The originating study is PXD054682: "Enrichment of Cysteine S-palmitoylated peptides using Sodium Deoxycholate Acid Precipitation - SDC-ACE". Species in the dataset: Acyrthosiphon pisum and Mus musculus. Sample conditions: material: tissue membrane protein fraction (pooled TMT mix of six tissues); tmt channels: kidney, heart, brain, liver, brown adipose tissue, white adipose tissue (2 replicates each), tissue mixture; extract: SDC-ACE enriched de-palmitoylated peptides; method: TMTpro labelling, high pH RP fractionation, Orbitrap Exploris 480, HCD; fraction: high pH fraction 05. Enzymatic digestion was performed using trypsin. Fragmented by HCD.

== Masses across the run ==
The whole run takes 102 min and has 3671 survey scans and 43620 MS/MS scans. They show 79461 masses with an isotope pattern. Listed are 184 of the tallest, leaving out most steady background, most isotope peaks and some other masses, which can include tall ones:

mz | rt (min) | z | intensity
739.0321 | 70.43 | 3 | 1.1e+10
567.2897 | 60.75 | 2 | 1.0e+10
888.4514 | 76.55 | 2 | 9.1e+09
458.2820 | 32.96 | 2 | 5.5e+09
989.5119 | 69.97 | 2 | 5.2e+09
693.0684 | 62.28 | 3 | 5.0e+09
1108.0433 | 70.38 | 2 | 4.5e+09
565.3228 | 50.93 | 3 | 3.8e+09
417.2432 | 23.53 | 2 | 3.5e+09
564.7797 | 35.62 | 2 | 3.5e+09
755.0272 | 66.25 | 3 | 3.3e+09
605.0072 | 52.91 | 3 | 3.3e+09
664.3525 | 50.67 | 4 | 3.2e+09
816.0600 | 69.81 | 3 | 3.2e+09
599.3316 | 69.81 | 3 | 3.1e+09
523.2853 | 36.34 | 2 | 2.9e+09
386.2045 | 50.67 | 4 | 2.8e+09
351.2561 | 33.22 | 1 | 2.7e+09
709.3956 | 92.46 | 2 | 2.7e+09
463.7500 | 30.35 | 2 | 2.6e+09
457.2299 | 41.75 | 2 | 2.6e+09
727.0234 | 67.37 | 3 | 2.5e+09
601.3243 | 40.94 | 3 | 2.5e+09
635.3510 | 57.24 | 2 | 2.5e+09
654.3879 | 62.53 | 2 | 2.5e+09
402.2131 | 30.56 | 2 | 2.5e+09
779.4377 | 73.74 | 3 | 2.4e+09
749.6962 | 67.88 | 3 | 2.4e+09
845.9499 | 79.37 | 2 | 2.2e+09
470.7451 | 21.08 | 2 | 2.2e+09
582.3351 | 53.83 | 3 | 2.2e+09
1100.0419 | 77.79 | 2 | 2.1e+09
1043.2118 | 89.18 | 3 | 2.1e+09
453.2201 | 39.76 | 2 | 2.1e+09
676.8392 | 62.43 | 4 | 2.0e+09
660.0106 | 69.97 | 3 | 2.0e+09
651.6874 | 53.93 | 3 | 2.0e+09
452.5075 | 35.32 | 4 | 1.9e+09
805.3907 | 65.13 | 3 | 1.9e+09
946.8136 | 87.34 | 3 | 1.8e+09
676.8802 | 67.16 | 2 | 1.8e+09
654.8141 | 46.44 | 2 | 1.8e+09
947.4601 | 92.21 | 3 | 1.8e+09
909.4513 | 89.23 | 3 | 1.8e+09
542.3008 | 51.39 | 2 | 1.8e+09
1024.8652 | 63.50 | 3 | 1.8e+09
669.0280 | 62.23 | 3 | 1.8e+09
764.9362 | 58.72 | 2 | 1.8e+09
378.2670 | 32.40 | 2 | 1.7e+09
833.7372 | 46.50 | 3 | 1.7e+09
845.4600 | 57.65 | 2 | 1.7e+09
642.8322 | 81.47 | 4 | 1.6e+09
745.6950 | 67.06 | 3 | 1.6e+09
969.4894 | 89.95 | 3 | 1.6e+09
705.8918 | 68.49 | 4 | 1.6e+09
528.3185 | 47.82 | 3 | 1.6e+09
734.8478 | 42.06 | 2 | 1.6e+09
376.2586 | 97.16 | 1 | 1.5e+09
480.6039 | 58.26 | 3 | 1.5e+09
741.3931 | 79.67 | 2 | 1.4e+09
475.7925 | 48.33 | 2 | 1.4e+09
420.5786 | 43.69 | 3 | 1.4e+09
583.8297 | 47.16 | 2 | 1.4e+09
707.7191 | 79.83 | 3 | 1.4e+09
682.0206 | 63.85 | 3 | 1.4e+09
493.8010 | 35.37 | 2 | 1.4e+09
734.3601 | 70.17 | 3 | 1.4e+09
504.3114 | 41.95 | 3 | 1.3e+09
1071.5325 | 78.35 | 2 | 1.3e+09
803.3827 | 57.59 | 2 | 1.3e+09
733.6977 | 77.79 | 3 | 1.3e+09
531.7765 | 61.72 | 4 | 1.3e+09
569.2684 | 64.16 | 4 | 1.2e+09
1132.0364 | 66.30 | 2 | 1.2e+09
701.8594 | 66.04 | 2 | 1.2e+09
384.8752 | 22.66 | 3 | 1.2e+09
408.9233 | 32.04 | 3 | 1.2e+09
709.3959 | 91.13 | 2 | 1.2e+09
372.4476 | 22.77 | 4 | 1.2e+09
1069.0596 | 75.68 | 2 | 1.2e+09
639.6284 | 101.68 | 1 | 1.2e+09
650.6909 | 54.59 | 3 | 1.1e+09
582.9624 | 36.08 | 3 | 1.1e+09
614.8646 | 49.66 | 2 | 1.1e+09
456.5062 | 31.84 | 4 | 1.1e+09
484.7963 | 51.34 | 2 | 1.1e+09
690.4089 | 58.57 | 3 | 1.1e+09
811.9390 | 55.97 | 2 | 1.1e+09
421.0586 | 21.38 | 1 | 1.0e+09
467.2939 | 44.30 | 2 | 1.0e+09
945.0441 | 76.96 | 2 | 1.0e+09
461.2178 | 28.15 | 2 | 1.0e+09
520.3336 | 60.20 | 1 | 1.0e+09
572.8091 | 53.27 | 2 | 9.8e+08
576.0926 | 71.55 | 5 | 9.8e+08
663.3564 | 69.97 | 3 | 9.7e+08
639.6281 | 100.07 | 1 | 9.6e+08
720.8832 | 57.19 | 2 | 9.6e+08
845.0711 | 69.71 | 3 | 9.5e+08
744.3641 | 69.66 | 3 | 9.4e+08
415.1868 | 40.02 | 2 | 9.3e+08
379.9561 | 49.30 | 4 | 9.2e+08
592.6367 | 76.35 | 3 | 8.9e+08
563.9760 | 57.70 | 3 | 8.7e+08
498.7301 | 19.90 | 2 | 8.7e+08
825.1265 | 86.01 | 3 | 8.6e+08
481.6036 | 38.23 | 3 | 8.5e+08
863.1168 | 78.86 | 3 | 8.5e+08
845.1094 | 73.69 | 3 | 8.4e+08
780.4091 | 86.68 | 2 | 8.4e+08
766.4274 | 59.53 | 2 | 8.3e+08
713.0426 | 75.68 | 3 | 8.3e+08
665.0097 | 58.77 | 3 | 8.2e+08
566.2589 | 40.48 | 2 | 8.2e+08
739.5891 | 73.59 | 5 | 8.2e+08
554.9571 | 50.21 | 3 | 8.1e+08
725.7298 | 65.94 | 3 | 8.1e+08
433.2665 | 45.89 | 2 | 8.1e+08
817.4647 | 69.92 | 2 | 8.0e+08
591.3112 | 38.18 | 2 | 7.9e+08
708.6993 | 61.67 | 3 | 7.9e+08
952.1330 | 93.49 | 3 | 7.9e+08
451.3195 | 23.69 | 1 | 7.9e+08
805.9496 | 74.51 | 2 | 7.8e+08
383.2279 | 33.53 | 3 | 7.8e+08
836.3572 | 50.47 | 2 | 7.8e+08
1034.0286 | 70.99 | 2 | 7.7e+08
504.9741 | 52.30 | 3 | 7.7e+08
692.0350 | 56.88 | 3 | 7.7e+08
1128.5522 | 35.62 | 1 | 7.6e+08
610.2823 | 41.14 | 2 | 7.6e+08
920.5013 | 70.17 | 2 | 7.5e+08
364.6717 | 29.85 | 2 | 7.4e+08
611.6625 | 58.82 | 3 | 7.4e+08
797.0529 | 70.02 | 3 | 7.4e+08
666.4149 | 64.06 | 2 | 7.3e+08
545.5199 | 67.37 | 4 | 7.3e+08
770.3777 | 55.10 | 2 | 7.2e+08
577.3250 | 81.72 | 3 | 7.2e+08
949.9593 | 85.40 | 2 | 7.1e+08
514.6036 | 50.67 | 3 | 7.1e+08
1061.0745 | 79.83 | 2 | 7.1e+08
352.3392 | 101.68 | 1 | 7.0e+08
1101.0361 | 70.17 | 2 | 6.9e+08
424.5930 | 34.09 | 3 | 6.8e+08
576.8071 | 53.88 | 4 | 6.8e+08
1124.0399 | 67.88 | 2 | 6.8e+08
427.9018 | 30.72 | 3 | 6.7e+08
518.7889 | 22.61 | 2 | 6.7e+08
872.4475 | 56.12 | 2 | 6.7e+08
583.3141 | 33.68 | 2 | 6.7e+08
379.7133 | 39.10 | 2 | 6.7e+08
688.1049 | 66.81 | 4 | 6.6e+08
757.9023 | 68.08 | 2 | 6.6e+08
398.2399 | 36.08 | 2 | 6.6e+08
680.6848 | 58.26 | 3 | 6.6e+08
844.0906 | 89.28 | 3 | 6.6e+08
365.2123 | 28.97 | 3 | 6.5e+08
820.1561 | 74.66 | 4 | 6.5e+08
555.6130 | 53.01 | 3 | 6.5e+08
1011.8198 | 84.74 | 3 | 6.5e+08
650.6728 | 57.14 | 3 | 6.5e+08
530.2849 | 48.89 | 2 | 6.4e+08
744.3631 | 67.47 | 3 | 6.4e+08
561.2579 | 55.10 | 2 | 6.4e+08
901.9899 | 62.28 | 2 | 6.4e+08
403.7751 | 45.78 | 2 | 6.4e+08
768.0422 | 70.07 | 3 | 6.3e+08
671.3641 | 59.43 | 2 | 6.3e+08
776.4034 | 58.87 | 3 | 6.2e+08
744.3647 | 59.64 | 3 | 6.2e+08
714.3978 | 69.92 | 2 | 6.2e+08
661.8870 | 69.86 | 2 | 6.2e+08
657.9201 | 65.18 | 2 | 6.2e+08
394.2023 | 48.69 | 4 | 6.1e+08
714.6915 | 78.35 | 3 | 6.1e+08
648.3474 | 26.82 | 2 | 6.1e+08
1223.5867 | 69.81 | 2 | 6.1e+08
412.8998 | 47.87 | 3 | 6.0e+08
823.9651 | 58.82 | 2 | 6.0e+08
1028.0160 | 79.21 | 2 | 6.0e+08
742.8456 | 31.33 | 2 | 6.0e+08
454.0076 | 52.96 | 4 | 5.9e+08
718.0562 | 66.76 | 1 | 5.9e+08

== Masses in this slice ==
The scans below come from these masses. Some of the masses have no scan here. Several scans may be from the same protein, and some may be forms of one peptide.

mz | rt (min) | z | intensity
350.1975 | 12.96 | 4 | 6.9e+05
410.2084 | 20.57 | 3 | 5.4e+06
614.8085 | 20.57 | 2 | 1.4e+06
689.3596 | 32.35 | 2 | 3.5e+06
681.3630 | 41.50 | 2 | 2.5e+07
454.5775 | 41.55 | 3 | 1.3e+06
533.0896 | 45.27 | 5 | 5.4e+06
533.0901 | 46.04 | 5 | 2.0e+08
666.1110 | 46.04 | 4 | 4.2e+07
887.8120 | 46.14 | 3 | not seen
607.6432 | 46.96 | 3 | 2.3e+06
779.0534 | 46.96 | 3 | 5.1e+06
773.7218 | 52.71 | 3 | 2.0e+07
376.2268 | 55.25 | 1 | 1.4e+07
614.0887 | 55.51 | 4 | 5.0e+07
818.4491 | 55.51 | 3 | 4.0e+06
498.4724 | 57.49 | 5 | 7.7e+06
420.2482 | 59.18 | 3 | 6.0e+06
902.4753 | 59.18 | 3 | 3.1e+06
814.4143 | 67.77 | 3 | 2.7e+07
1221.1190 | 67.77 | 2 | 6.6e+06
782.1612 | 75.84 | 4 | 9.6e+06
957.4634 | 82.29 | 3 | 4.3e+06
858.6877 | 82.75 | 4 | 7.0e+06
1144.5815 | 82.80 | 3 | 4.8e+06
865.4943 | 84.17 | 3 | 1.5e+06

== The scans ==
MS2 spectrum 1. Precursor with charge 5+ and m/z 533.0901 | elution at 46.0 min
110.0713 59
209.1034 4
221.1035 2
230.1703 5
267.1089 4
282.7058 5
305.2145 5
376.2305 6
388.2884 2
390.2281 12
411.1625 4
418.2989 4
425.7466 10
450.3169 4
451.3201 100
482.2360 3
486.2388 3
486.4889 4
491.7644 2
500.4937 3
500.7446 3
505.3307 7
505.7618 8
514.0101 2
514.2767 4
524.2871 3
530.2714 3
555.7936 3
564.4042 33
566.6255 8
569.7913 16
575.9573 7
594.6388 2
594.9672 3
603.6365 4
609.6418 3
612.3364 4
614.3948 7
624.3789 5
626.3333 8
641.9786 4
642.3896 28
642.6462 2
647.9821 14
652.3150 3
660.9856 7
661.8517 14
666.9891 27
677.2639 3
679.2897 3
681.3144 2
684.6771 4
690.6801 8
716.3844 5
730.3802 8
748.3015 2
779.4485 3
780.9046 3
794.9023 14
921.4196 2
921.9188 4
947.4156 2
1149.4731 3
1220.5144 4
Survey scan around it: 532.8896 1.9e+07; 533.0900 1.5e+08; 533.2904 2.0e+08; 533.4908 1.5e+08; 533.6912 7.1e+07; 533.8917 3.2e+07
Interpreted peaks:
y1 451.3201
imm H 110.0713
y2 564.4042
b3 642.3896
b15^3 666.9891
b7^2 569.7913
b9^2 661.8517
b11^2 794.9023
b14^3 647.9821
b4^2 390.2281
b5^2 425.7466
b8^2 626.3333
b6^2 505.7618
b10^2 730.3802
b2 505.3307
b12^3 575.9573
a3 614.3948
y2^2 282.7058
cleaved tag 305.2145
b3-H2O 624.3789
HTDG internal 411.1625
b1 418.2989
HE internal 267.1089
HA internal 209.1034
b11^3 530.2714
b13^3 609.6418
b4 779.4485
First choice: (+304.21)-LSHHAC(+57.02)QIAHEHTDGVIK(+304.21) (99%)

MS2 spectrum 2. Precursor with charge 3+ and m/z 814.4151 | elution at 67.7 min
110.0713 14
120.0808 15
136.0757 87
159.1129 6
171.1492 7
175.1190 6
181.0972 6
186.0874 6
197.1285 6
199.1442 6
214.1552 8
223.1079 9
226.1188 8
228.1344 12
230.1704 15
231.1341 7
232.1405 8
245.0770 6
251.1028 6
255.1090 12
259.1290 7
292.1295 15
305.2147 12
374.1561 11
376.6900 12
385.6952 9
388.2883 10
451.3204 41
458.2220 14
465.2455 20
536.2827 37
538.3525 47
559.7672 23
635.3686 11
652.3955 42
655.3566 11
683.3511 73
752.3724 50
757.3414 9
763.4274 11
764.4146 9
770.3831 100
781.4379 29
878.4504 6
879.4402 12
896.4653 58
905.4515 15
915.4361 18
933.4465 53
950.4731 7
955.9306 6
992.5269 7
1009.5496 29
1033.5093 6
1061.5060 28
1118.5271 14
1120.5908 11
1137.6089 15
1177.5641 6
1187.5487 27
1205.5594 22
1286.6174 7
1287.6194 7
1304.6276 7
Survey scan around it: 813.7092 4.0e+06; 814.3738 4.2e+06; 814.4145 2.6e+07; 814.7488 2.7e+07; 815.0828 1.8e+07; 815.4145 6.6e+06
Interpreted peaks:
b4 770.3831
imm Y 136.0757
b3 683.3511
y5 896.4653
b5 933.4465
b4-H2O 752.3724
y2 538.3525
y3 652.3955
y1 451.3204
b2 536.2827
y4 781.4379
y6 1009.5496
b6 1061.5060
b8-H2O 1187.5487
b8 1205.5594
b1 465.2455
b5-H2O 915.4361
imm F 120.0808
y7 1137.6089
a5 905.4515
YQ internal 292.1295
b7 1118.5271
y5-NH3 879.4402
VQ internal 228.1344
cleaved tag 305.2147
y4-H2O 763.4274
y3-NH3 635.3686
y7-NH3 1120.5908
a3 655.3566
SY-CO internal 223.1079
y4-NH3 764.4146
b9 1304.6276
y6-NH3 992.5269
b9-H2O isotope 1287.6194
b9-H2O 1286.6174
a8 1177.5641
QG internal 186.0874
y5-H2O 878.4504
DE internal 245.0770
SY internal 251.1028
a6 1033.5093
First choice: (+304.21)-C(+57.02)AFSYQGSVQLDENSK(+304.21) (99%)

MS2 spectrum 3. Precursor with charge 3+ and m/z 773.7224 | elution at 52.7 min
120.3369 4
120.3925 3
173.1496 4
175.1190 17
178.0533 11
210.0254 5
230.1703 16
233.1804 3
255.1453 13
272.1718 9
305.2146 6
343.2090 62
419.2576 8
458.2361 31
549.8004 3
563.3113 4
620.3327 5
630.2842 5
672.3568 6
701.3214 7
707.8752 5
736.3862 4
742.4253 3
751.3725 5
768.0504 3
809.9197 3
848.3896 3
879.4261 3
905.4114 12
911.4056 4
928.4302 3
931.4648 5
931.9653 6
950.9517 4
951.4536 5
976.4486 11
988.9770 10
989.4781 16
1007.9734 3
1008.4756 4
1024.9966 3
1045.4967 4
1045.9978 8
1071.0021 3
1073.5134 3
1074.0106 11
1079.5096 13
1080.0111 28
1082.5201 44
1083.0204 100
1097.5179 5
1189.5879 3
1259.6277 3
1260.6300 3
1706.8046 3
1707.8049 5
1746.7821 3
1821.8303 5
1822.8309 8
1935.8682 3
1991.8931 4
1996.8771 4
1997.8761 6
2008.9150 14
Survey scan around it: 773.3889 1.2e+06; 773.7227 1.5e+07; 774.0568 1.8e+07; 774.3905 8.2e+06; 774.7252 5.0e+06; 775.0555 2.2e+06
Interpreted peaks:
y3 343.2090
y4 458.2361
y1 175.1190
b14^2 isotope 989.4781
y2-NH3 255.1453
y9 905.4114
y10 976.4486
b14^2 988.9770
y2 272.1718
b1 419.2576
y7 701.3214
b13^2 isotope 931.9653
cleaved tag 305.2146
b7^2 672.3568
y6 630.2842
y16^2 isotope 951.4536
b13^2 931.4648
b8^2 707.8752
b4 620.3327
b5 751.3725
b3 563.3113
b9^2 736.3862
y16^2 950.9517
b6 911.4056
b10^2 809.9197
y8 848.3896
parent-NH3^3 768.0504
First choice: (+304.21)-NGSGMC(+57.02)K(+304.21)AGFAGDDAPR (99%)

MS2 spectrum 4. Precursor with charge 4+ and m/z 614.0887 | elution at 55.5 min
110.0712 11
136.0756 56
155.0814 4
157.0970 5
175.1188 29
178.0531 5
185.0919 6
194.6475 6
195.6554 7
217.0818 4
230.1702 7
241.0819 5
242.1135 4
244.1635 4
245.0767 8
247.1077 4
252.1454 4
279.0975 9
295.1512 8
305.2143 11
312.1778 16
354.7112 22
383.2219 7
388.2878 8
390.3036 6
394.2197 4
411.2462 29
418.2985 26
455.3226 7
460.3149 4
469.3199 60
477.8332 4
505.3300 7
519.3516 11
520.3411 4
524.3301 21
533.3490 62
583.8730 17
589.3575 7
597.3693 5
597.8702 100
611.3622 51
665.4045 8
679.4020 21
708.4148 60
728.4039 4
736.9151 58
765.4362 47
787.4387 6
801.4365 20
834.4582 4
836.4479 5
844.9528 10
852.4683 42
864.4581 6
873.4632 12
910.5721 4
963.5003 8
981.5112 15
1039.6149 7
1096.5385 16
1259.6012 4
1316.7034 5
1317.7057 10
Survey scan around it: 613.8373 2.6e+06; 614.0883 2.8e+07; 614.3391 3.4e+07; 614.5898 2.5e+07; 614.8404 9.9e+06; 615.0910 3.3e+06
Interpreted peaks:
b5^2 597.8702
b4^2 533.3490
y6 708.4148
b3^2 469.3199
b7^2 736.9151
imm Y 136.0756
y5 611.3622
y7 765.4362
y8 852.4683
y1 175.1188
y3 411.2462
b1 418.2985
y6^2 354.7112
b6^2 679.4020
y4 524.3301
b8^2 801.4365
y2 312.1778
y10 1096.5385
y9 981.5112
b10^2 873.4632
cleaved tag 305.2143
imm H 110.0712
b9^2 844.9528
YD internal 279.0975
DE internal 245.0767
y2-NH3 295.1512
y9-H2O 963.5003
y7^2 383.2219
b5-NH3^2 589.3575
b2 505.3300
PS internal 185.0919
b10-H2O^2 864.4581
a1 390.3036
PS-CO internal 157.0970
SK(+304.21) internal 520.3411
ES internal 217.0818
b7-NH3^2 728.4039
y11 1259.6012
y8-H2O 834.4582
GP internal 155.0814
y3-NH3 394.2197
SGP internal 242.1135
b3-H2O^2 460.3149
First choice: (+304.21)-ISK(+304.21)QEYDESGPSIVHR (99%)

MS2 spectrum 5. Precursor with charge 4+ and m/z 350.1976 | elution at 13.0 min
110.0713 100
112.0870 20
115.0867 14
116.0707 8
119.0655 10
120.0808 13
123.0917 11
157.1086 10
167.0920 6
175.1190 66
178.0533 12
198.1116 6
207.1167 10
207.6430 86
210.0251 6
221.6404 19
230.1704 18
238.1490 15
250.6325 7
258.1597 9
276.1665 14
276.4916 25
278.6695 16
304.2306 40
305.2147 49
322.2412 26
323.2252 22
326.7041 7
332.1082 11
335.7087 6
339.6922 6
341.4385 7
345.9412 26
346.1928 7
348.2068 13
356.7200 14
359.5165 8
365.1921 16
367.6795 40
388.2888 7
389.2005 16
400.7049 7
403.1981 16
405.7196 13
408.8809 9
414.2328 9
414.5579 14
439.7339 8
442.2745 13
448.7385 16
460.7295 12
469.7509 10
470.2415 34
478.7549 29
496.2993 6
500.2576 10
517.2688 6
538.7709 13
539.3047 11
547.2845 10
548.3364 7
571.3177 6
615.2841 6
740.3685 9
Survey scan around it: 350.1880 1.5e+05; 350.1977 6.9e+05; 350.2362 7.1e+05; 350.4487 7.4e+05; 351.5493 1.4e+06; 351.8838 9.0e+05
Interpreted peaks:
imm H 110.0713
y1 175.1190
cleaved tag 305.2147
y7-NH3^2 470.2415
y7^2 478.7549
parent-NH3^4 345.9412
y6^3 276.4916
imm R-NH3 112.0870
b1^2 221.6404
y4^2 278.6695
y5^3 238.1490
y5^2 356.7200
b1 442.2745
y6-NH3^2 405.7196
y5-NH3^2 348.2068
y4-NH3 539.3047
y7-H2O^2 469.7509
y1-H2O 157.1086
y6^2 414.2328
parent-NH3^4 isotope 346.1928
b2 571.3177
First choice: (+304.21)-HEDRPQRR (99%)

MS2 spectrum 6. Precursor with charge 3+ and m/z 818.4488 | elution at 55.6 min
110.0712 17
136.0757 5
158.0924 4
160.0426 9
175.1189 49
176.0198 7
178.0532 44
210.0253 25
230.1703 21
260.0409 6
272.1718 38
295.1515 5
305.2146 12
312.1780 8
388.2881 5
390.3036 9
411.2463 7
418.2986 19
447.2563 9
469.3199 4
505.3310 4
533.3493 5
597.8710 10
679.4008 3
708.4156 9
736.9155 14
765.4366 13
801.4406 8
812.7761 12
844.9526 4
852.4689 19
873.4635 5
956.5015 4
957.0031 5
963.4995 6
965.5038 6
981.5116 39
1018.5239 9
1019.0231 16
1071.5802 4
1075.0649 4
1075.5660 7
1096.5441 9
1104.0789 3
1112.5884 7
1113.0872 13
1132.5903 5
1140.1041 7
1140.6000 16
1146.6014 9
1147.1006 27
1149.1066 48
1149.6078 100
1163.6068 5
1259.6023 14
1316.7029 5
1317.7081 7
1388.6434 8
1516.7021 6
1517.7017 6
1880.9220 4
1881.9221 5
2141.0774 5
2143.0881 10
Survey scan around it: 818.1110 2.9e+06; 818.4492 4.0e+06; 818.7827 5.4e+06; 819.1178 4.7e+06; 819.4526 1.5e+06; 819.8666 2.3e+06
The same neutral mass as scan 4, in a different charge state and at about the same time. Shared peaks include scan 4's y2, y3, y6, y7, y8, y9, y10 and y11.
Interpreted peaks:
y1 175.1189
y9 981.5116
y8 852.4689
b1 418.2986
imm H 110.0712
y15^2 isotope 1019.0231
b15^2 isotope 1140.6000
y11 1259.6023
b7^2 736.9155
y7 765.4366
cleaved tag 305.2146
parent-NH3^3 812.7761
b5^2 597.8710
y10 1096.5441
y15^2 1018.5239
y6 708.4156
a1 390.3036
y2 312.1780
b8^2 801.4406
y12 1388.6434
y3 411.2463
b15^2 1140.1041
y13 isotope 1517.7017
b12^2 965.5038
y13 1516.7021
y9-H2O 963.4995
y2-NH3 295.1515
b12-H2O^2 isotope 957.0031
b10^2 873.4635
b4^2 533.3493
imm Y 136.0757
b14^2 1071.5802
y1-NH3 158.0924
b2 505.3310
b9^2 844.9526
b12-H2O^2 956.5015
b3^2 469.3199
b6^2 679.4008
First choice: (+304.21)-ISK(+304.21)QEYDESGPSIVHR (99%)

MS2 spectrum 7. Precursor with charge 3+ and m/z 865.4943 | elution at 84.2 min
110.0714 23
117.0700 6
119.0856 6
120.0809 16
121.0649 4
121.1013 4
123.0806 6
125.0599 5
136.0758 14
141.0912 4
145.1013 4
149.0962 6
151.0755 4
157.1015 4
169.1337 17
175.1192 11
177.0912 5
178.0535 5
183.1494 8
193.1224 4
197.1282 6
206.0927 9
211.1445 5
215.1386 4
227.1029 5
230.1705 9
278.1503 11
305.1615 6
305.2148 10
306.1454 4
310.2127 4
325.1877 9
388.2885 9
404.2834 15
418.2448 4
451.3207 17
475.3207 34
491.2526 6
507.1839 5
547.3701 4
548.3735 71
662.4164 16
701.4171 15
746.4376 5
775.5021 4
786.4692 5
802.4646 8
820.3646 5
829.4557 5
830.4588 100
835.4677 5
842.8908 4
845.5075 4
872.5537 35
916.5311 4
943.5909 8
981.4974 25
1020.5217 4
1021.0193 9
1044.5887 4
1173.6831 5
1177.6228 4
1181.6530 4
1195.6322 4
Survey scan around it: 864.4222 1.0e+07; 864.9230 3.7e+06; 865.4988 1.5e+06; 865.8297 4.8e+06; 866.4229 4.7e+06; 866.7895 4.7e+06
Interpreted peaks:
b5 830.4588
y2 548.3735
y5 872.5537
b2 475.3207
imm H 110.0714
y1 451.3207
y3 662.4164
b1 404.2834
b4 701.4171
cleaved tag 305.2148
PLN internal 325.1877
PL-CO internal 183.1494
a5 802.4646
y6 943.5909
LT-H2O internal 197.1282
PL internal 211.1445
y8 1173.6831
PE internal 227.1029
y4 775.5021
LT internal 215.1386
First choice: (+304.21)-VAPEEHPMLLTEAPLNPK(+304.21) (90%)

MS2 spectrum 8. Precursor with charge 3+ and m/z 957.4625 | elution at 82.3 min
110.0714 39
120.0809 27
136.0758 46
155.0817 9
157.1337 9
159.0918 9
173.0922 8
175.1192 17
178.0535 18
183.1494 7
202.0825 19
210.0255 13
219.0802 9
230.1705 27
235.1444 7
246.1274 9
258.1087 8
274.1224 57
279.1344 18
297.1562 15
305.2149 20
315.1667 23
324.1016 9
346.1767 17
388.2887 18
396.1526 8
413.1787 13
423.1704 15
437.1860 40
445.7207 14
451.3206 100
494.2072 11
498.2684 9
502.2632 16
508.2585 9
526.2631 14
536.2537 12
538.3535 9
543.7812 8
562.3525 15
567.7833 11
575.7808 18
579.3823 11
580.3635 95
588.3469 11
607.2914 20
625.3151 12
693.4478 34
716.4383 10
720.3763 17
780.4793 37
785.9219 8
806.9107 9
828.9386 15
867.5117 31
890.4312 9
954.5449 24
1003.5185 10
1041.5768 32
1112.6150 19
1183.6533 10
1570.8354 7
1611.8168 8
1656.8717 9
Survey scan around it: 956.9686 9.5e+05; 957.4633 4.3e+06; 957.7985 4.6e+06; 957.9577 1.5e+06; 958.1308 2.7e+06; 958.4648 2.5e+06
Interpreted peaks:
y1 451.3206
y2 580.3635
b2 274.1224
imm Y 136.0758
b3 437.1860
y4 780.4793
y3 693.4478
y7 1041.5768
y5 867.5117
imm F 120.0809
y6 954.5449
ATAA internal 315.1667
cleaved tag 305.2149
b5 607.2914
y8 1112.6150
b6 720.3763
C(+57.02)YV internal 423.1704
y2-H2O 562.3525
b4 536.2537
C(+57.02)YVA internal 494.2072
y9 1183.6533
C(+57.02)Y internal 324.1016
a2 246.1274
a4 508.2585
AT-H2O internal 155.0817
M(+15.99)A internal 219.0802
AT internal 173.0922
EQ internal 258.1087
First choice: LC(+57.02)YVALDFEQEM(+15.99)ATAASSSSLEK(+304.21) (99%)

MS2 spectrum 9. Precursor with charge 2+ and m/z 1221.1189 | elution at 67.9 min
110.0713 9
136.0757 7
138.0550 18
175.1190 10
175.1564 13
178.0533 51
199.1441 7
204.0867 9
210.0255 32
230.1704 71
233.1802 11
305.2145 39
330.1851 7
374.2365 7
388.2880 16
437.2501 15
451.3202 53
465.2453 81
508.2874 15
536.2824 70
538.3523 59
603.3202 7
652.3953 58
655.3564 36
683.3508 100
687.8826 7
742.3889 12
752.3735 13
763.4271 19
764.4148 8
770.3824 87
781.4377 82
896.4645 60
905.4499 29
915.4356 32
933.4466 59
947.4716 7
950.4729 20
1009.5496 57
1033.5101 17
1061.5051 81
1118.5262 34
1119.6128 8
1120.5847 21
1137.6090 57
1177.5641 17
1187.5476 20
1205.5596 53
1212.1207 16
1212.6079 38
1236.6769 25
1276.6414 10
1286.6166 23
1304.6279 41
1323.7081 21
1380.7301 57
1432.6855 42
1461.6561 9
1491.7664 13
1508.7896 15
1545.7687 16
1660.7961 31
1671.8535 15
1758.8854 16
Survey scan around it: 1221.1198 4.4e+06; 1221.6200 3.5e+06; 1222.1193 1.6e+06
The same neutral mass as scan 2, in a different charge state and at about the same time. Shared peaks include scan 2's b9, y1, y2, y3, y4, y5, y6 and y7.
Interpreted peaks:
b3 683.3508
b4 770.3824
y4 781.4377
b1 465.2453
b6 1061.5051
b2 536.2824
y5 896.4645
b5 933.4466
y2 538.3523
y3 652.3953
y7 1137.6090
y6 1009.5496
y10 1380.7301
b8 1205.5596
y1 451.3202
b10 1432.6855
b9 1304.6279
cleaved tag 305.2145
parent-NH3^2 1212.6079
a3 655.3564
b7 1118.5262
b5-H2O 915.4356
b12 1660.7961
a5 905.4499
y8 1236.6769
b9-H2O 1286.6166
y9 1323.7081
y7-NH3 1120.5847
b8-H2O 1187.5476
y4-H2O 763.4271
a8 1177.5641
a6 1033.5101
b11 1545.7687
y13 1758.8854
parent-H2O^2 1212.1207
a1 437.2501
y11 1508.7896
y12 1671.8535
a2 508.2874
b4-H2O 752.3735
y11-NH3 1491.7664
a4 742.3889
y4-NH3 764.4148
imm Y 136.0757
First choice: (+304.21)-C(+57.02)AFSYQGSVQLDENSK(+304.21) (99%)

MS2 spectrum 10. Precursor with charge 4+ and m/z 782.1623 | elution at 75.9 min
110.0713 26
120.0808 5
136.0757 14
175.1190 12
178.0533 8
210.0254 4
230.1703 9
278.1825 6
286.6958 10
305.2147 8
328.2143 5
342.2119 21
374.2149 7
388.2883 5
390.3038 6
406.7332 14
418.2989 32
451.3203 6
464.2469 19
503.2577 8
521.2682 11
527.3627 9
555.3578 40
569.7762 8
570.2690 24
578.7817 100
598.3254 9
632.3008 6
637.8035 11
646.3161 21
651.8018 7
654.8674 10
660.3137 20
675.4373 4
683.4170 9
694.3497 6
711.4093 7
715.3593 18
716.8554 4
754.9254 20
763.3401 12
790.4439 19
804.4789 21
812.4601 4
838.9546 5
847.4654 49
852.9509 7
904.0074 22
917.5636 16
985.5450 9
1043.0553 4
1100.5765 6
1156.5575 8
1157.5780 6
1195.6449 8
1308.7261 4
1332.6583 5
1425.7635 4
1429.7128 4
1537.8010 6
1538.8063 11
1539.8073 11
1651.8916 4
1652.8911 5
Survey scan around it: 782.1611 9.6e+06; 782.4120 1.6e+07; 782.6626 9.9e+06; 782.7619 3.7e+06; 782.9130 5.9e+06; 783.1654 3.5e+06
Interpreted peaks:
b7^2 578.7817
y12^2 847.4654
b2 555.3578
b1 418.2989
imm H 110.0713
b7-NH3^2 570.2690
y13^2 904.0074
b3^2 342.2119
b8^2 660.3137
y10^2 754.9254
y11^2 790.4439
b5^2 464.2469
imm Y 136.0757
b4^2 406.7332
y6 763.3401
y1 175.1190
b6^2 521.2682
y8^2 654.8674
a2 527.3627
y14^2 985.5450
b3 683.4170
y7^2 598.3254
y4 503.2577
cleaved tag 305.2147
b7-H2O^2 569.7762
y7 1195.6449
b7 1156.5575
y3 374.2149
y9^2 711.4093
b8-NH3^2 651.8018
a1 390.3038
b2^2 278.1825
y17^2 1157.5780
y5 632.3008
y12-NH3^2 838.9546
b4 812.4601
y15^2 1043.0553
b9^2 716.8554
y8 1308.7261
First choice: (+304.21)-LHQEDNDYINASLIK(+304.21)MEEAQR (99%)

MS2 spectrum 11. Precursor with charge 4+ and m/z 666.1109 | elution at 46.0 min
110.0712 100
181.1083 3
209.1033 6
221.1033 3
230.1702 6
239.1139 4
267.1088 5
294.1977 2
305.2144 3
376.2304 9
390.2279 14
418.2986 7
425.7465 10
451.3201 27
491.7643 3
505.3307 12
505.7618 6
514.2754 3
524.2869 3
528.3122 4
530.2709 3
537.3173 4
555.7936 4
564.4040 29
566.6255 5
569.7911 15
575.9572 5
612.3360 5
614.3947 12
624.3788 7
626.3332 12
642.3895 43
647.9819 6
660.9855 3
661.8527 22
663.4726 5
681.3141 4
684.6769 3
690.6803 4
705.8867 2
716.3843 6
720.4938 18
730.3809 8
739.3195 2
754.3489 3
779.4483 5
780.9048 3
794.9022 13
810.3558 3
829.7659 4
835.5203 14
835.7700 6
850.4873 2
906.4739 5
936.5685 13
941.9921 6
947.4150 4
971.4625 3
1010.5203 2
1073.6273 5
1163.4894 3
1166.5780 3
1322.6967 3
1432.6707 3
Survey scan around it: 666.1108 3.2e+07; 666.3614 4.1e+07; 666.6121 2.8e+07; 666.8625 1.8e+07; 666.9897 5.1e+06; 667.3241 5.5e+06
Same neutral mass as scan 1, at another charge and at about the same time. Shared peaks include scan 1's b9^2, b10^2, b11^2, b11^3, b12^3, b14^3, y1 and y2.
Interpreted peaks:
imm H 110.0712
b3 642.3895
y2 564.4040
y1 451.3201
b9^2 661.8527
y4 720.4938
b7^2 569.7911
y5 835.5203
b4^2 390.2279
b11^2 794.9022
y6 936.5685
a3 614.3947
b8^2 626.3332
b2 505.3307
b5^2 425.7465
b10^2 730.3809
b3-H2O 624.3788
b1 418.2986
y14^2 941.9921
b6^2 505.7618
b14^3 647.9819
HA internal 209.1033
b4 779.4483
HE internal 267.1088
y13^2 906.4739
y7 1073.6273
y3 663.4726
b12^3 575.9572
y7^2 537.3173
y7-H2O^2 528.3122
HT internal 239.1139
HA-CO internal 181.1083
HT-H2O internal 221.1033
b9 1322.6967
b14^2 971.4625
b11^3 530.2709
cleaved tag 305.2144
b5 850.4873
b6 1010.5203
y10^2 705.8867
First choice: (+304.21)-LSHHAC(+57.02)QIAHEHTDGVIK(+304.21) (99%)

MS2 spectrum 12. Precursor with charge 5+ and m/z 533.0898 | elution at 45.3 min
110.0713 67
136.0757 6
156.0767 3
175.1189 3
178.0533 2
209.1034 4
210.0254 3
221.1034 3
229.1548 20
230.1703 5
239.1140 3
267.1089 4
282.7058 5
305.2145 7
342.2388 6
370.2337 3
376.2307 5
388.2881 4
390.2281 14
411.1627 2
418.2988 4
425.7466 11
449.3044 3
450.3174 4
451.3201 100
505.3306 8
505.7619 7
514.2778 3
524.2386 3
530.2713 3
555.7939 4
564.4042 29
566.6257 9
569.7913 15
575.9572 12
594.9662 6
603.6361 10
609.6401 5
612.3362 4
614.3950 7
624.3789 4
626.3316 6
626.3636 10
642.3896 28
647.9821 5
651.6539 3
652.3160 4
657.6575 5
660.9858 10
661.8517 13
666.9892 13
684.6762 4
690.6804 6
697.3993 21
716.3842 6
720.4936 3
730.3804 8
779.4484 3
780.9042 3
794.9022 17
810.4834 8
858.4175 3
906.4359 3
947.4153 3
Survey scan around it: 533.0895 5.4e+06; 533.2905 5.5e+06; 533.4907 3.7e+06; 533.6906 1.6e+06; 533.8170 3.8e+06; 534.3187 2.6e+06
Same precursor as scan 1. Shared peaks include that scan's b11^3, b12^3, b13^3, b14^3, b15^3, y1, y2 and y2^2.
Interpreted peaks:
y1 451.3201
imm H 110.0713
y2 564.4042
b3 642.3896
b11^2 794.9022
b7^2 569.7913
b4^2 390.2281
b15^3 666.9892
b9^2 661.8517
b12^3 575.9572
b5^2 425.7466
b10^2 730.3804
b2 505.3306
b6^2 505.7619
cleaved tag 305.2145
a3 614.3950
b8^2 626.3316
b13^3 609.6401
b14^3 647.9821
y2^2 282.7058
b3-H2O 624.3789
HE internal 267.1089
b1 418.2988
HA internal 209.1034
b11^3 530.2713
HT-H2O internal 221.1034
y4 720.4936
HT internal 239.1140
b4 779.4484
HTDG internal 411.1627
First choice: (+304.21)-LSHHAC(+57.02)QIAHEHTDGVIK(+304.21) (99%)

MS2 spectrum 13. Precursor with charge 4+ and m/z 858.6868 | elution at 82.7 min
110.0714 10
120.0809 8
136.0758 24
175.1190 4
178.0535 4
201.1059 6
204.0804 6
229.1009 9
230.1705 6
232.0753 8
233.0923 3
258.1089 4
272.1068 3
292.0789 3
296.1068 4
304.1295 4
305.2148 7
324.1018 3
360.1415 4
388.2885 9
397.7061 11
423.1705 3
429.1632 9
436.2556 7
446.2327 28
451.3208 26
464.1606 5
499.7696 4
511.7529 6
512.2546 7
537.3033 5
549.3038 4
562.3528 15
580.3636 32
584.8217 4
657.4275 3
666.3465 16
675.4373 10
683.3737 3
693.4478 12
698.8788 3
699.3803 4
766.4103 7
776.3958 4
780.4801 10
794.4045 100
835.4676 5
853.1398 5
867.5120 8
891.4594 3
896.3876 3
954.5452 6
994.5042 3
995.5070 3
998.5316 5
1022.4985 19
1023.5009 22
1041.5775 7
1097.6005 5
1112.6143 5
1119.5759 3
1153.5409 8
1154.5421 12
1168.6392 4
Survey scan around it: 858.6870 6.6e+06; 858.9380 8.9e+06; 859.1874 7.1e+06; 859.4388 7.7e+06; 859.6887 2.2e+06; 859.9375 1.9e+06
Against scan 8, this peptide measures about 561.35 Da heavier. Shared peaks include scan 8's y1, y2, y3, y4, y5, y6, y7 and y8. Moved by the same mass: that scan's b2 to 835.4676 (b4 here), b3 to 998.5316 (b5 here), b4 to 1097.6005 (b6 here), b5 to 1168.6392 (b7 here).
Interpreted peaks:
y2 580.3636
y1 451.3208
imm Y 136.0758
b2 562.3528
y3 693.4478
b3 675.4373
y4 780.4801
y5 867.5120
imm F 120.0809
cleaved tag 305.2148
y7 1041.5775
y6 954.5452
y8 1112.6143
b5 998.5316
b4 835.4676
b6 1097.6005
b7^2 584.8217
b6^2 549.3038
b7 1168.6392
b5^2 499.7696
b9^2 isotope 699.3803
b3-H2O 657.4275
b9^2 698.8788
C(+57.02)YV internal 423.1705
First choice: EK(+304.21)LC(+57.02)YVALDFEQEM(+15.99)ATAASSSSLEK(+304.21) (98%)

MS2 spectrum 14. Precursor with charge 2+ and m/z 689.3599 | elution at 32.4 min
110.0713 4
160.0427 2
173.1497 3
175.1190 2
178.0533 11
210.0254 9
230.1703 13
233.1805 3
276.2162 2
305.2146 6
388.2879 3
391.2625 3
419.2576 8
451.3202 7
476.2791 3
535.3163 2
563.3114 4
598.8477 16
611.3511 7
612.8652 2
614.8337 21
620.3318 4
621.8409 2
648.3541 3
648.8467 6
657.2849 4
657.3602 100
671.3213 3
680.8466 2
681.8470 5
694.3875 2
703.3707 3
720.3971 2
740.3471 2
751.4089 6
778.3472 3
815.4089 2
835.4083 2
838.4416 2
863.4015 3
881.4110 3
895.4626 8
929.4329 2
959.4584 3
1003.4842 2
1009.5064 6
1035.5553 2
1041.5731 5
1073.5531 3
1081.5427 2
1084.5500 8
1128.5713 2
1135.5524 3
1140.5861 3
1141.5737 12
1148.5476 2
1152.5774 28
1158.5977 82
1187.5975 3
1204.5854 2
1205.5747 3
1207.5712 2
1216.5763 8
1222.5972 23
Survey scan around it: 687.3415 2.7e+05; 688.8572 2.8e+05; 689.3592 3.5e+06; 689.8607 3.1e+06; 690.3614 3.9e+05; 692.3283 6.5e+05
Against scan 3, this peptide measures about 941.44 Da lighter. The peaks in common include scan 3's b1, b3 and b4.
Interpreted peaks:
parent-CH4SO^2 657.3602
b1 419.2576
y6-CH4SO 895.4626
y1 451.3202
y2 611.3511
y4-CH4SO 751.4089
cleaved tag 305.2146
b3 563.3114
b4 620.3318
b2 476.2791
b5-CH4SO 703.3707
b6-CH4SO 863.4015
y6 959.4584
a1 391.2625
y3-CH4SO 694.3875
parent-NH3^2 680.8466
a3 535.3163
y5-CH4SO 838.4416
y4 815.4089
First choice: (+304.21)-NGSGM(+15.99)C(+57.02)K(+304.21) (85%); or none of these (15%)

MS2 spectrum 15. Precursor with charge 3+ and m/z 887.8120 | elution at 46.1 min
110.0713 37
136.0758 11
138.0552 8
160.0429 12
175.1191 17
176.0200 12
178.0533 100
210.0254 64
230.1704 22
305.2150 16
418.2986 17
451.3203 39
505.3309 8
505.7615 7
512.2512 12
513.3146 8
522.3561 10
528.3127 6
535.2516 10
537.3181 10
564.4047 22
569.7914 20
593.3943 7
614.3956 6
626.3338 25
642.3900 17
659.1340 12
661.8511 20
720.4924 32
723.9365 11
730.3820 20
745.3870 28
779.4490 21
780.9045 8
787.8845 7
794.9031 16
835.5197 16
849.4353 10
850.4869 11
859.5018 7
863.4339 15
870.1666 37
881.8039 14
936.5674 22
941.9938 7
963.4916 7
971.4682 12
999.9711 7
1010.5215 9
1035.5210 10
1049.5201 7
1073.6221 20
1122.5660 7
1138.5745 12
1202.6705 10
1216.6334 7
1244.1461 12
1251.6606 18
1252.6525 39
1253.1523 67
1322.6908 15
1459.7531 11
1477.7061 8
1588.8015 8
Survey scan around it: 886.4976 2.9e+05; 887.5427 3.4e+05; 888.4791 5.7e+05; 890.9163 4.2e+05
The same neutral mass as scan 1, in a different charge state and at about the same time. Shared peaks include scan 1's b6^2, b7^2, b8^2, b9^2, b10^2, b11^2, y1 and y2.
Interpreted peaks:
y1 451.3203
imm H 110.0713
y4 720.4924
b8^2 626.3338
y6 936.5674
y2 564.4047
b4 779.4490
b10^2 730.3820
b7^2 569.7914
b9^2 661.8511
y7 1073.6221
b8 1251.6606
b1 418.2986
b3 642.3900
b11^2 794.9031
cleaved tag 305.2150
y5 835.5197
b12^2 863.4339
b9 1322.6908
parent-H2O^3 881.8039
b14^2 971.4682
b7 1138.5745
b10 1459.7531
b5 850.4869
y8 1202.6705
y7^2 537.3181
b6 1010.5215
b2 505.3309
b11 1588.8015
b6^2 505.7615
b16^2 1049.5201
y14^2 941.9938
y17^2 1122.5660
b15^2 999.9711
a3 614.3956
y7-H2O^2 528.3127
First choice: (+304.21)-LSHHAC(+57.02)QIAHEHTDGVIK(+304.21) (99%)

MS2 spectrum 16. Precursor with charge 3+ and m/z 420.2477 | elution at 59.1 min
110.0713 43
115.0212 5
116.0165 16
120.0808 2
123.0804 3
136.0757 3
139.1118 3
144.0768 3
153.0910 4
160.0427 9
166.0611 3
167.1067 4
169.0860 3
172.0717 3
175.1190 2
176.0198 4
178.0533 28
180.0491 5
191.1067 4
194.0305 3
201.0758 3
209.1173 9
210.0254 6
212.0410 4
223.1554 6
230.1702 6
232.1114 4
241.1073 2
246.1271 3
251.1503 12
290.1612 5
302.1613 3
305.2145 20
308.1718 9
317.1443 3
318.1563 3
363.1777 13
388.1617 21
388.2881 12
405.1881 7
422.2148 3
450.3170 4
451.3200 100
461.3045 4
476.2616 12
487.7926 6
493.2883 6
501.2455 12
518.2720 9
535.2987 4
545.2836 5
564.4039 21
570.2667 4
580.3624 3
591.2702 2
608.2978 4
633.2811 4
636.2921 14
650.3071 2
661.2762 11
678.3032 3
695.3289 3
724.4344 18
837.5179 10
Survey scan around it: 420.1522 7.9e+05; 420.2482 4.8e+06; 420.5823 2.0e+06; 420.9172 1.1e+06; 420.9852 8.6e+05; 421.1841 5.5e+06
Interpreted peaks:
y1 451.3200
imm H 110.0713
y2 564.4039
cleaved tag 305.2145
y3 724.4344
IH internal 251.1503
y4 837.5179
GIH internal 308.1718
b5-NH3 518.2720
b4-NH3 405.1881
y5^2 487.7926
IH-CO internal 223.1554
b5 535.2987
a2 144.0768
b4 422.2148
b6-NH3 678.3032
b2 172.0717
b6 695.3289
First choice: NGIHLC(+57.02)LK(+304.21) (99%)

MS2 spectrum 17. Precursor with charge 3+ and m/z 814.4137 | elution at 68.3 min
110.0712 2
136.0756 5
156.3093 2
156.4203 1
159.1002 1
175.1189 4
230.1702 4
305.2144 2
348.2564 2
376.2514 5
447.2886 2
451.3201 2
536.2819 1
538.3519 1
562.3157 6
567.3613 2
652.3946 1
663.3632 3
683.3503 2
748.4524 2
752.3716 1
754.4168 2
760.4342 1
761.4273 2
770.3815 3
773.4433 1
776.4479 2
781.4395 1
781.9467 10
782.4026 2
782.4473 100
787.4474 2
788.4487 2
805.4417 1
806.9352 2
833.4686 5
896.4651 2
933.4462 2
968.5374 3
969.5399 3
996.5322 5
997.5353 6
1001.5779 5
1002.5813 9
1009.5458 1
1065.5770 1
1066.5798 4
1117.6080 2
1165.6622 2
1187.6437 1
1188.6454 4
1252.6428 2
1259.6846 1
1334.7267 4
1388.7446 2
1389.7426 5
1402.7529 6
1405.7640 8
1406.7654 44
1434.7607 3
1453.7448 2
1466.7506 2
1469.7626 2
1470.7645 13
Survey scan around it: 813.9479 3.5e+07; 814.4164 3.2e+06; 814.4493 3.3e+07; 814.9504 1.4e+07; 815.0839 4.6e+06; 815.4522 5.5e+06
Same neutral mass as scan 9, in a different charge state and at about the same time. Shared peaks include scan 9's b4, b5, y1, y2, y3, y4, y5 and y6.
Interpreted peaks:
imm Y 136.0756
b4 770.3815
b3 683.3503
cleaved tag 305.2144
b5 933.4462
y1 451.3201
y5 896.4651
b4-H2O 752.3716
y3 652.3946
b2 536.2819
y2 538.3519
y4 781.4395
y6 1009.5458
First choice: (+304.21)-C(+57.02)AFSYQGSVQLDENSK(+304.21) (90%)
Looks chimeric with: (+304.21)-AADTIGYPVM(+15.99)IR (2+), giving y1 175.1189, b2 447.2886, b3 562.3157, b4 663.3632, b5 776.4479, b6 833.4686, b7 996.5322, y9 1065.5770

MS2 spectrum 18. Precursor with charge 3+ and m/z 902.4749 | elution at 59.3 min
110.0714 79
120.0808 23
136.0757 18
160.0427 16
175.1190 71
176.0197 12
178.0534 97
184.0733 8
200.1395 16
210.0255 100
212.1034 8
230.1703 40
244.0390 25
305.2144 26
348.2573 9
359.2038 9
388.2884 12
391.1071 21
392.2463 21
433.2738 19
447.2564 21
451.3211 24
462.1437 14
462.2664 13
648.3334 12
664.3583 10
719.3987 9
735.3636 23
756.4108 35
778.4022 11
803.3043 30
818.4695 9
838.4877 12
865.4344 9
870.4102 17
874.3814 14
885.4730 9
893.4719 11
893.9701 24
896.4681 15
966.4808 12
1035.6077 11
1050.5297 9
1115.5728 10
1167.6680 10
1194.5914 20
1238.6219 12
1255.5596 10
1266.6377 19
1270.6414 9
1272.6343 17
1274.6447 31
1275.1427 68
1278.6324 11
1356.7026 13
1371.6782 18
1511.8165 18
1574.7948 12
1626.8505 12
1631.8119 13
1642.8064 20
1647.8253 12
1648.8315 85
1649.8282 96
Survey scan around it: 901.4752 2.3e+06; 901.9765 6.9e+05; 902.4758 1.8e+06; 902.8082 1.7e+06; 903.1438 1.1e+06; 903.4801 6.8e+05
Interpreted peaks:
y1 175.1190
y11^2 756.4108
cleaved tag 305.2144
y7 735.3636
b1 392.2463
b9 1194.5914
y11 1511.8165
parent-H2O^3 896.4681
y4 462.2664
y6 648.3334
b7 966.4808
y12 1626.8505
b5 778.4022
y8 1167.6680
b4 664.3583
b6 865.4344
First choice: (+304.21)-SASNNSTIDSAWK(+304.21)SGETSVR (99%)

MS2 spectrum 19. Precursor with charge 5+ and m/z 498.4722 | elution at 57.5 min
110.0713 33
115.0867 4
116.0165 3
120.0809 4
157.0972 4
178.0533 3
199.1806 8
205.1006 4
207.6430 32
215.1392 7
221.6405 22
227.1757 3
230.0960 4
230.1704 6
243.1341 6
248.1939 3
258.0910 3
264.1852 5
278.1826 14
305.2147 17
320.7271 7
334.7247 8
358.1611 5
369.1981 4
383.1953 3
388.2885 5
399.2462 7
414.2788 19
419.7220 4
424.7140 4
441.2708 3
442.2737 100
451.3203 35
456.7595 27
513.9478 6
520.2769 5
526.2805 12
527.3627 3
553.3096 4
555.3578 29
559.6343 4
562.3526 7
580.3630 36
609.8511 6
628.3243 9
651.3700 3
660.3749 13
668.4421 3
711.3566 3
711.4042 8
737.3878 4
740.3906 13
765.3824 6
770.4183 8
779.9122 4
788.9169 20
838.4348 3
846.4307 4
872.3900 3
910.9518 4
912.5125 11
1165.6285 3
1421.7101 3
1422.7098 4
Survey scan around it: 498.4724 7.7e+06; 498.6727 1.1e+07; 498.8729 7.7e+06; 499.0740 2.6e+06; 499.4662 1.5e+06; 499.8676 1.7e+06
Interpreted peaks:
b1 442.2737
y2 580.3630
y1 451.3203
imm H 110.0713
b2 555.3578
b5^2 456.7595
b1^2 221.6405
y10^2 788.9169
a1 414.2788
cleaved tag 305.2147
b2^2 278.1826
y9^2 740.3906
y8^2 660.3749
y10^3 526.2805
b5 912.5125
PC(+57.02)TLR internal 628.3243
II-CO internal 199.1806
y3 711.4042
b10^2 770.4183
b3^2 334.7247
b4^2 399.2462
y2-H2O 562.3526
TL internal 215.1392
y7^2 609.8511
PC(+57.02)TLRH internal 765.3824
b10^3 513.9478
IE internal 243.1341
IED internal 358.1611
y10-H2O^2 779.9122
y11^2 846.4307
y12^2 910.9518
b11^3 559.6343
y6^2 553.3096
PC(+57.02)-CO internal 230.0960
PC(+57.02) internal 258.0910
b3 668.4421
a2 527.3627
y8-H2O^2 651.3700
II internal 227.1757
First choice: (+304.21)-HIIEDPC(+57.02)TLRHTMEK(+304.21) (99%)

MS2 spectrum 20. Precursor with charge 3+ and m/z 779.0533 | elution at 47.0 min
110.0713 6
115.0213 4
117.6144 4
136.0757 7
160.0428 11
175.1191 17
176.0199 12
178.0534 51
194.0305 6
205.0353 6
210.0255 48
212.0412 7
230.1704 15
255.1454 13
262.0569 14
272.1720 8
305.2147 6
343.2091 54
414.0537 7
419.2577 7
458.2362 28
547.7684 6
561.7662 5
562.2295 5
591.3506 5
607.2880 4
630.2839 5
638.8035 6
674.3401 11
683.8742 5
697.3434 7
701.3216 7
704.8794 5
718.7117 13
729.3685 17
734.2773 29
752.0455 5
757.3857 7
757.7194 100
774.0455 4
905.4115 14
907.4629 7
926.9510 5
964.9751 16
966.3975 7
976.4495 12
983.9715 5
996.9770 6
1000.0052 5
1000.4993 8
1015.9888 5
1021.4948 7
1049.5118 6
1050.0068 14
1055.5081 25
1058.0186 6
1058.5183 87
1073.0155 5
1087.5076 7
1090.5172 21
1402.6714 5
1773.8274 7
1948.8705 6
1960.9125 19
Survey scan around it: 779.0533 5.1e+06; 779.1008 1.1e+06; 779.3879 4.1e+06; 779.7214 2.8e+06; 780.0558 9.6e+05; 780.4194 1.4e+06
Against scan 3, the neutral mass is about 15.99 Da heavier. Recurring here: that scan's y1, y2, y3, y4, y6, y7, y9 and y10. Shifted by that mass, divided by the ion's charge: scan 3's b14^2 to 996.9770.
Interpreted peaks:
parent-CH4SO^3 757.7194
y3 343.2091
y4 458.2362
y1 175.1191
y9 905.4115
y2-NH3 255.1454
y10 976.4495
y2 272.1720
b1 419.2577
y7 701.3216
b14^2 996.9770
cleaved tag 305.2147
y6 630.2839
y11^2 704.8794
First choice: (+304.21)-NGSGM(+15.99)C(+57.02)K(+304.21)AGFAGDDAPR (99%)

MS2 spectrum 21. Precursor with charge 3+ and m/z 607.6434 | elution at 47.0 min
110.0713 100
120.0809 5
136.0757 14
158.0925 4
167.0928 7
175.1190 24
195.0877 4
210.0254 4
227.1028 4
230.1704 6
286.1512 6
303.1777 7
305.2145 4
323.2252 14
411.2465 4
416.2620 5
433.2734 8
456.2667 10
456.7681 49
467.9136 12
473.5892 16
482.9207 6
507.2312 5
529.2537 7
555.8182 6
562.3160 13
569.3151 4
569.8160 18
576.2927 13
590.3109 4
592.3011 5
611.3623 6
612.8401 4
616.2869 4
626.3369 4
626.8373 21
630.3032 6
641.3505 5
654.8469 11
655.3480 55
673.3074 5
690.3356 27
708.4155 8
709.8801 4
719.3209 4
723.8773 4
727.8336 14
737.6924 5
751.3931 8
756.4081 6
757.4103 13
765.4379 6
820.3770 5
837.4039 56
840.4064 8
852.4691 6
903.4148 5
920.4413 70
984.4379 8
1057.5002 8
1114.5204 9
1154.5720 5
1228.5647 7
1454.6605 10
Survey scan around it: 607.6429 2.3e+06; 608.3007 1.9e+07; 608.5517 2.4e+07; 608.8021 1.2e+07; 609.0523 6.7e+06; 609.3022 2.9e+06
Compared with scan 6, the neutral mass is about 632.42 Da lighter. Shared peaks include that scan's y1, y3, y6, y7 and y8.
Interpreted peaks:
imm H 110.0713
y1 175.1190
imm Y 136.0757
b2 562.3160
b4 840.4064
b1 433.2734
y6 708.4155
y7 765.4379
y11^2 630.3032
y8 852.4691
y5 611.3623
y3 411.2465
cleaved tag 305.2145
y1-NH3 158.0925
First choice: (+304.21)-QEYDESGPSIVHR (99%)

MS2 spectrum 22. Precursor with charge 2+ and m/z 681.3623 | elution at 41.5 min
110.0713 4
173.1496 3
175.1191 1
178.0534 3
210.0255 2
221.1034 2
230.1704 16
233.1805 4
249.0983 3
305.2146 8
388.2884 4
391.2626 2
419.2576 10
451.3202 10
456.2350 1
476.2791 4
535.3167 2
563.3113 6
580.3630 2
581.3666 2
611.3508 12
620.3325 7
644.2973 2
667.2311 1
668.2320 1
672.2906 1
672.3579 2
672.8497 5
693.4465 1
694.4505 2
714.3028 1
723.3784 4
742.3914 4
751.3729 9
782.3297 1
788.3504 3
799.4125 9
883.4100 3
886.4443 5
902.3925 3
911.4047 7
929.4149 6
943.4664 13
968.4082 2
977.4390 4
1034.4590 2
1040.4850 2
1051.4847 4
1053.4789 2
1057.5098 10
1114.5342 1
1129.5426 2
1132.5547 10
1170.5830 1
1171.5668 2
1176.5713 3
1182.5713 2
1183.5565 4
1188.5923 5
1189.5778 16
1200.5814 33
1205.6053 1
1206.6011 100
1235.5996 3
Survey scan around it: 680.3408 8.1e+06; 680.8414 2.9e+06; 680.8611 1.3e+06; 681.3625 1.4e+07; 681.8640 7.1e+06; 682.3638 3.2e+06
Compared with scan 14, this peptide measures about 16.00 Da lighter. The peaks in common include that scan's b1, b2, b3, b4, y1 and y2. Moved by the same mass: that scan's y4 to 799.4125, y6 to 943.4664.
Interpreted peaks:
y6 943.4664
y2 611.3508
y1 451.3202
b1 419.2576
b5 751.3729
y4 799.4125
cleaved tag 305.2146
b4 620.3325
b6 911.4047
b3 563.3113
y5 886.4443
parent-NH3^2 672.8497
a5 723.3784
b2 476.2791
y3 742.3914
a6 883.4100
a3 535.3167
a1 391.2626
parent-H2O^2 672.3579
First choice: (+304.21)-NGSGMC(+57.02)K(+304.21) (99%)

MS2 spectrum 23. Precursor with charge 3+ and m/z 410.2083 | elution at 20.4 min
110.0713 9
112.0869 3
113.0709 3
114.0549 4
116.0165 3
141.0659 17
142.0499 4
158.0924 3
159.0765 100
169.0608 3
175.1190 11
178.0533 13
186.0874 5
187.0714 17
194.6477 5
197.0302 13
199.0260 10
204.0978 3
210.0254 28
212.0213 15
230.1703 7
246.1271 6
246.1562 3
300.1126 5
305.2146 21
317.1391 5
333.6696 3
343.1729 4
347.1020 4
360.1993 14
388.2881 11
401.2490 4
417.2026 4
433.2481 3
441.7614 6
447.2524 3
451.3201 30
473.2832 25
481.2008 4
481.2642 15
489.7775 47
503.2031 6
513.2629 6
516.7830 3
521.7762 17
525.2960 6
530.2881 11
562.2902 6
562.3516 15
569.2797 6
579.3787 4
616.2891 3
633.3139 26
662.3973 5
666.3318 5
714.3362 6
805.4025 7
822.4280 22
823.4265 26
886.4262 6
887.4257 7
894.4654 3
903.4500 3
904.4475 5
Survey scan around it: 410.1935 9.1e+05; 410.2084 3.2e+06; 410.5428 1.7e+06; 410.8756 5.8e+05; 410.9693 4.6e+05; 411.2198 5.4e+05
Interpreted peaks:
a2 159.0765
y5-CH4SO^2 489.7775
y1 451.3201
cleaved tag 305.2146
b2 187.0714
y5^2 521.7762
y2-NH3 562.3516
y4^2 441.7614
b4 503.2031
y5-NH3^2 513.2629
b3 347.1020
y2 579.3787
imm R-NH3 112.0869
y4-NH3^2 433.2481
b2-H2O 169.0608
First choice: DAC(+57.02)RM(+15.99)QK(+304.21) (98%)

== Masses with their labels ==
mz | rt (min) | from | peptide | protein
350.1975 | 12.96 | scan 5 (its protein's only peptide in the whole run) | (+304.21)-HEDRPQRR | Srgap3 (rests on one peptide)
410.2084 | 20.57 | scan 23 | DAC(+57.02)RM(+15.99)QK(+304.21) | Gpm6a
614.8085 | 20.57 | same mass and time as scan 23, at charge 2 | DAC(+57.02)RM(+15.99)QK(+304.21) | Gpm6a
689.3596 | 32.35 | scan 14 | (+304.21)-NGSGM(+15.99)C(+57.02)K(+304.21) | Actg1 (or a close relative)
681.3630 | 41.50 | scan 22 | (+304.21)-NGSGMC(+57.02)K(+304.21) | Actg1 (or a close relative)
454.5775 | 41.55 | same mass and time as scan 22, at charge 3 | (+304.21)-NGSGMC(+57.02)K(+304.21) | Actg1 (or a close relative)
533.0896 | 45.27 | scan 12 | (+304.21)-LSHHAC(+57.02)QIAHEHTDGVIK(+304.21) | Cyp4a14
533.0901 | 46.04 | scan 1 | (+304.21)-LSHHAC(+57.02)QIAHEHTDGVIK(+304.21) | Cyp4a14
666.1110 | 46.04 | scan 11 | (+304.21)-LSHHAC(+57.02)QIAHEHTDGVIK(+304.21) | Cyp4a14
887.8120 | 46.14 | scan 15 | (+304.21)-LSHHAC(+57.02)QIAHEHTDGVIK(+304.21) | Cyp4a14
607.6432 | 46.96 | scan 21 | (+304.21)-QEYDESGPSIVHR | Actg1 (or a close relative)
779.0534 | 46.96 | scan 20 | (+304.21)-NGSGM(+15.99)C(+57.02)K(+304.21)AGFAGDDAPR | Actg1 (or a close relative)
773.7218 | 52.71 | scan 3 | (+304.21)-NGSGMC(+57.02)K(+304.21)AGFAGDDAPR | Actg1 (or a close relative)
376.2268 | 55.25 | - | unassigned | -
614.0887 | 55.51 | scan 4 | (+304.21)-ISK(+304.21)QEYDESGPSIVHR | Actg1 (or a close relative)
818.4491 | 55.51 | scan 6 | (+304.21)-ISK(+304.21)QEYDESGPSIVHR | Actg1 (or a close relative)
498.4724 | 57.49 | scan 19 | (+304.21)-HIIEDPC(+57.02)TLRHTMEK(+304.21) | Huwe1
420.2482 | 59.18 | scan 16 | NGIHLC(+57.02)LK(+304.21) | Cyp4a14
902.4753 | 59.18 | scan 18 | (+304.21)-SASNNSTIDSAWK(+304.21)SGETSVR | Huwe1
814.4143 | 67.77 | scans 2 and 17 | (+304.21)-C(+57.02)AFSYQGSVQLDENSK(+304.21) | Cyp4a14
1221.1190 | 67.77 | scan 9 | (+304.21)-C(+57.02)AFSYQGSVQLDENSK(+304.21) | Cyp4a14
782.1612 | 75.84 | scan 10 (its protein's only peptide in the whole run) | (+304.21)-LHQEDNDYINASLIK(+304.21)MEEAQR | Ptpn1 (rests on one peptide)
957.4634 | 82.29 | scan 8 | LC(+57.02)YVALDFEQEM(+15.99)ATAASSSSLEK(+304.21) | Actg1 (or a close relative)
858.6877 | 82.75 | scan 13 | EK(+304.21)LC(+57.02)YVALDFEQEM(+15.99)ATAASSSSLEK(+304.21) | Actg1 (or a close relative)
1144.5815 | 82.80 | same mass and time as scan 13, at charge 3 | EK(+304.21)LC(+57.02)YVALDFEQEM(+15.99)ATAASSSSLEK(+304.21) | Actg1 (or a close relative)
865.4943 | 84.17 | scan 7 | (+304.21)-VAPEEHPMLLTEAPLNPK(+304.21) | a variant or close relative of Actg1

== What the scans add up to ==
- Scans 1, 2, 9, 11, 12, 15, 16 and 17: 3 peptides of Cytochrome P450 4A14 (Cyp4a14, O35728). These scans cover residues 197-212, 248-265 and 497-504 of its 507 residues.
- Scans 3, 4, 6, 7, 8, 13, 14, 20, 21 and 22: 7 peptides of Actin, cytoplasmic 2 (Actg1, P63260) or of its close relatives.
- Scans 18 and 19: 2 peptides of E3 ubiquitin-protein ligase HUWE1 (Huwe1, Q7TMY8). These scans cover residues 1631-1650 and 1826-1840 of its 4377 residues.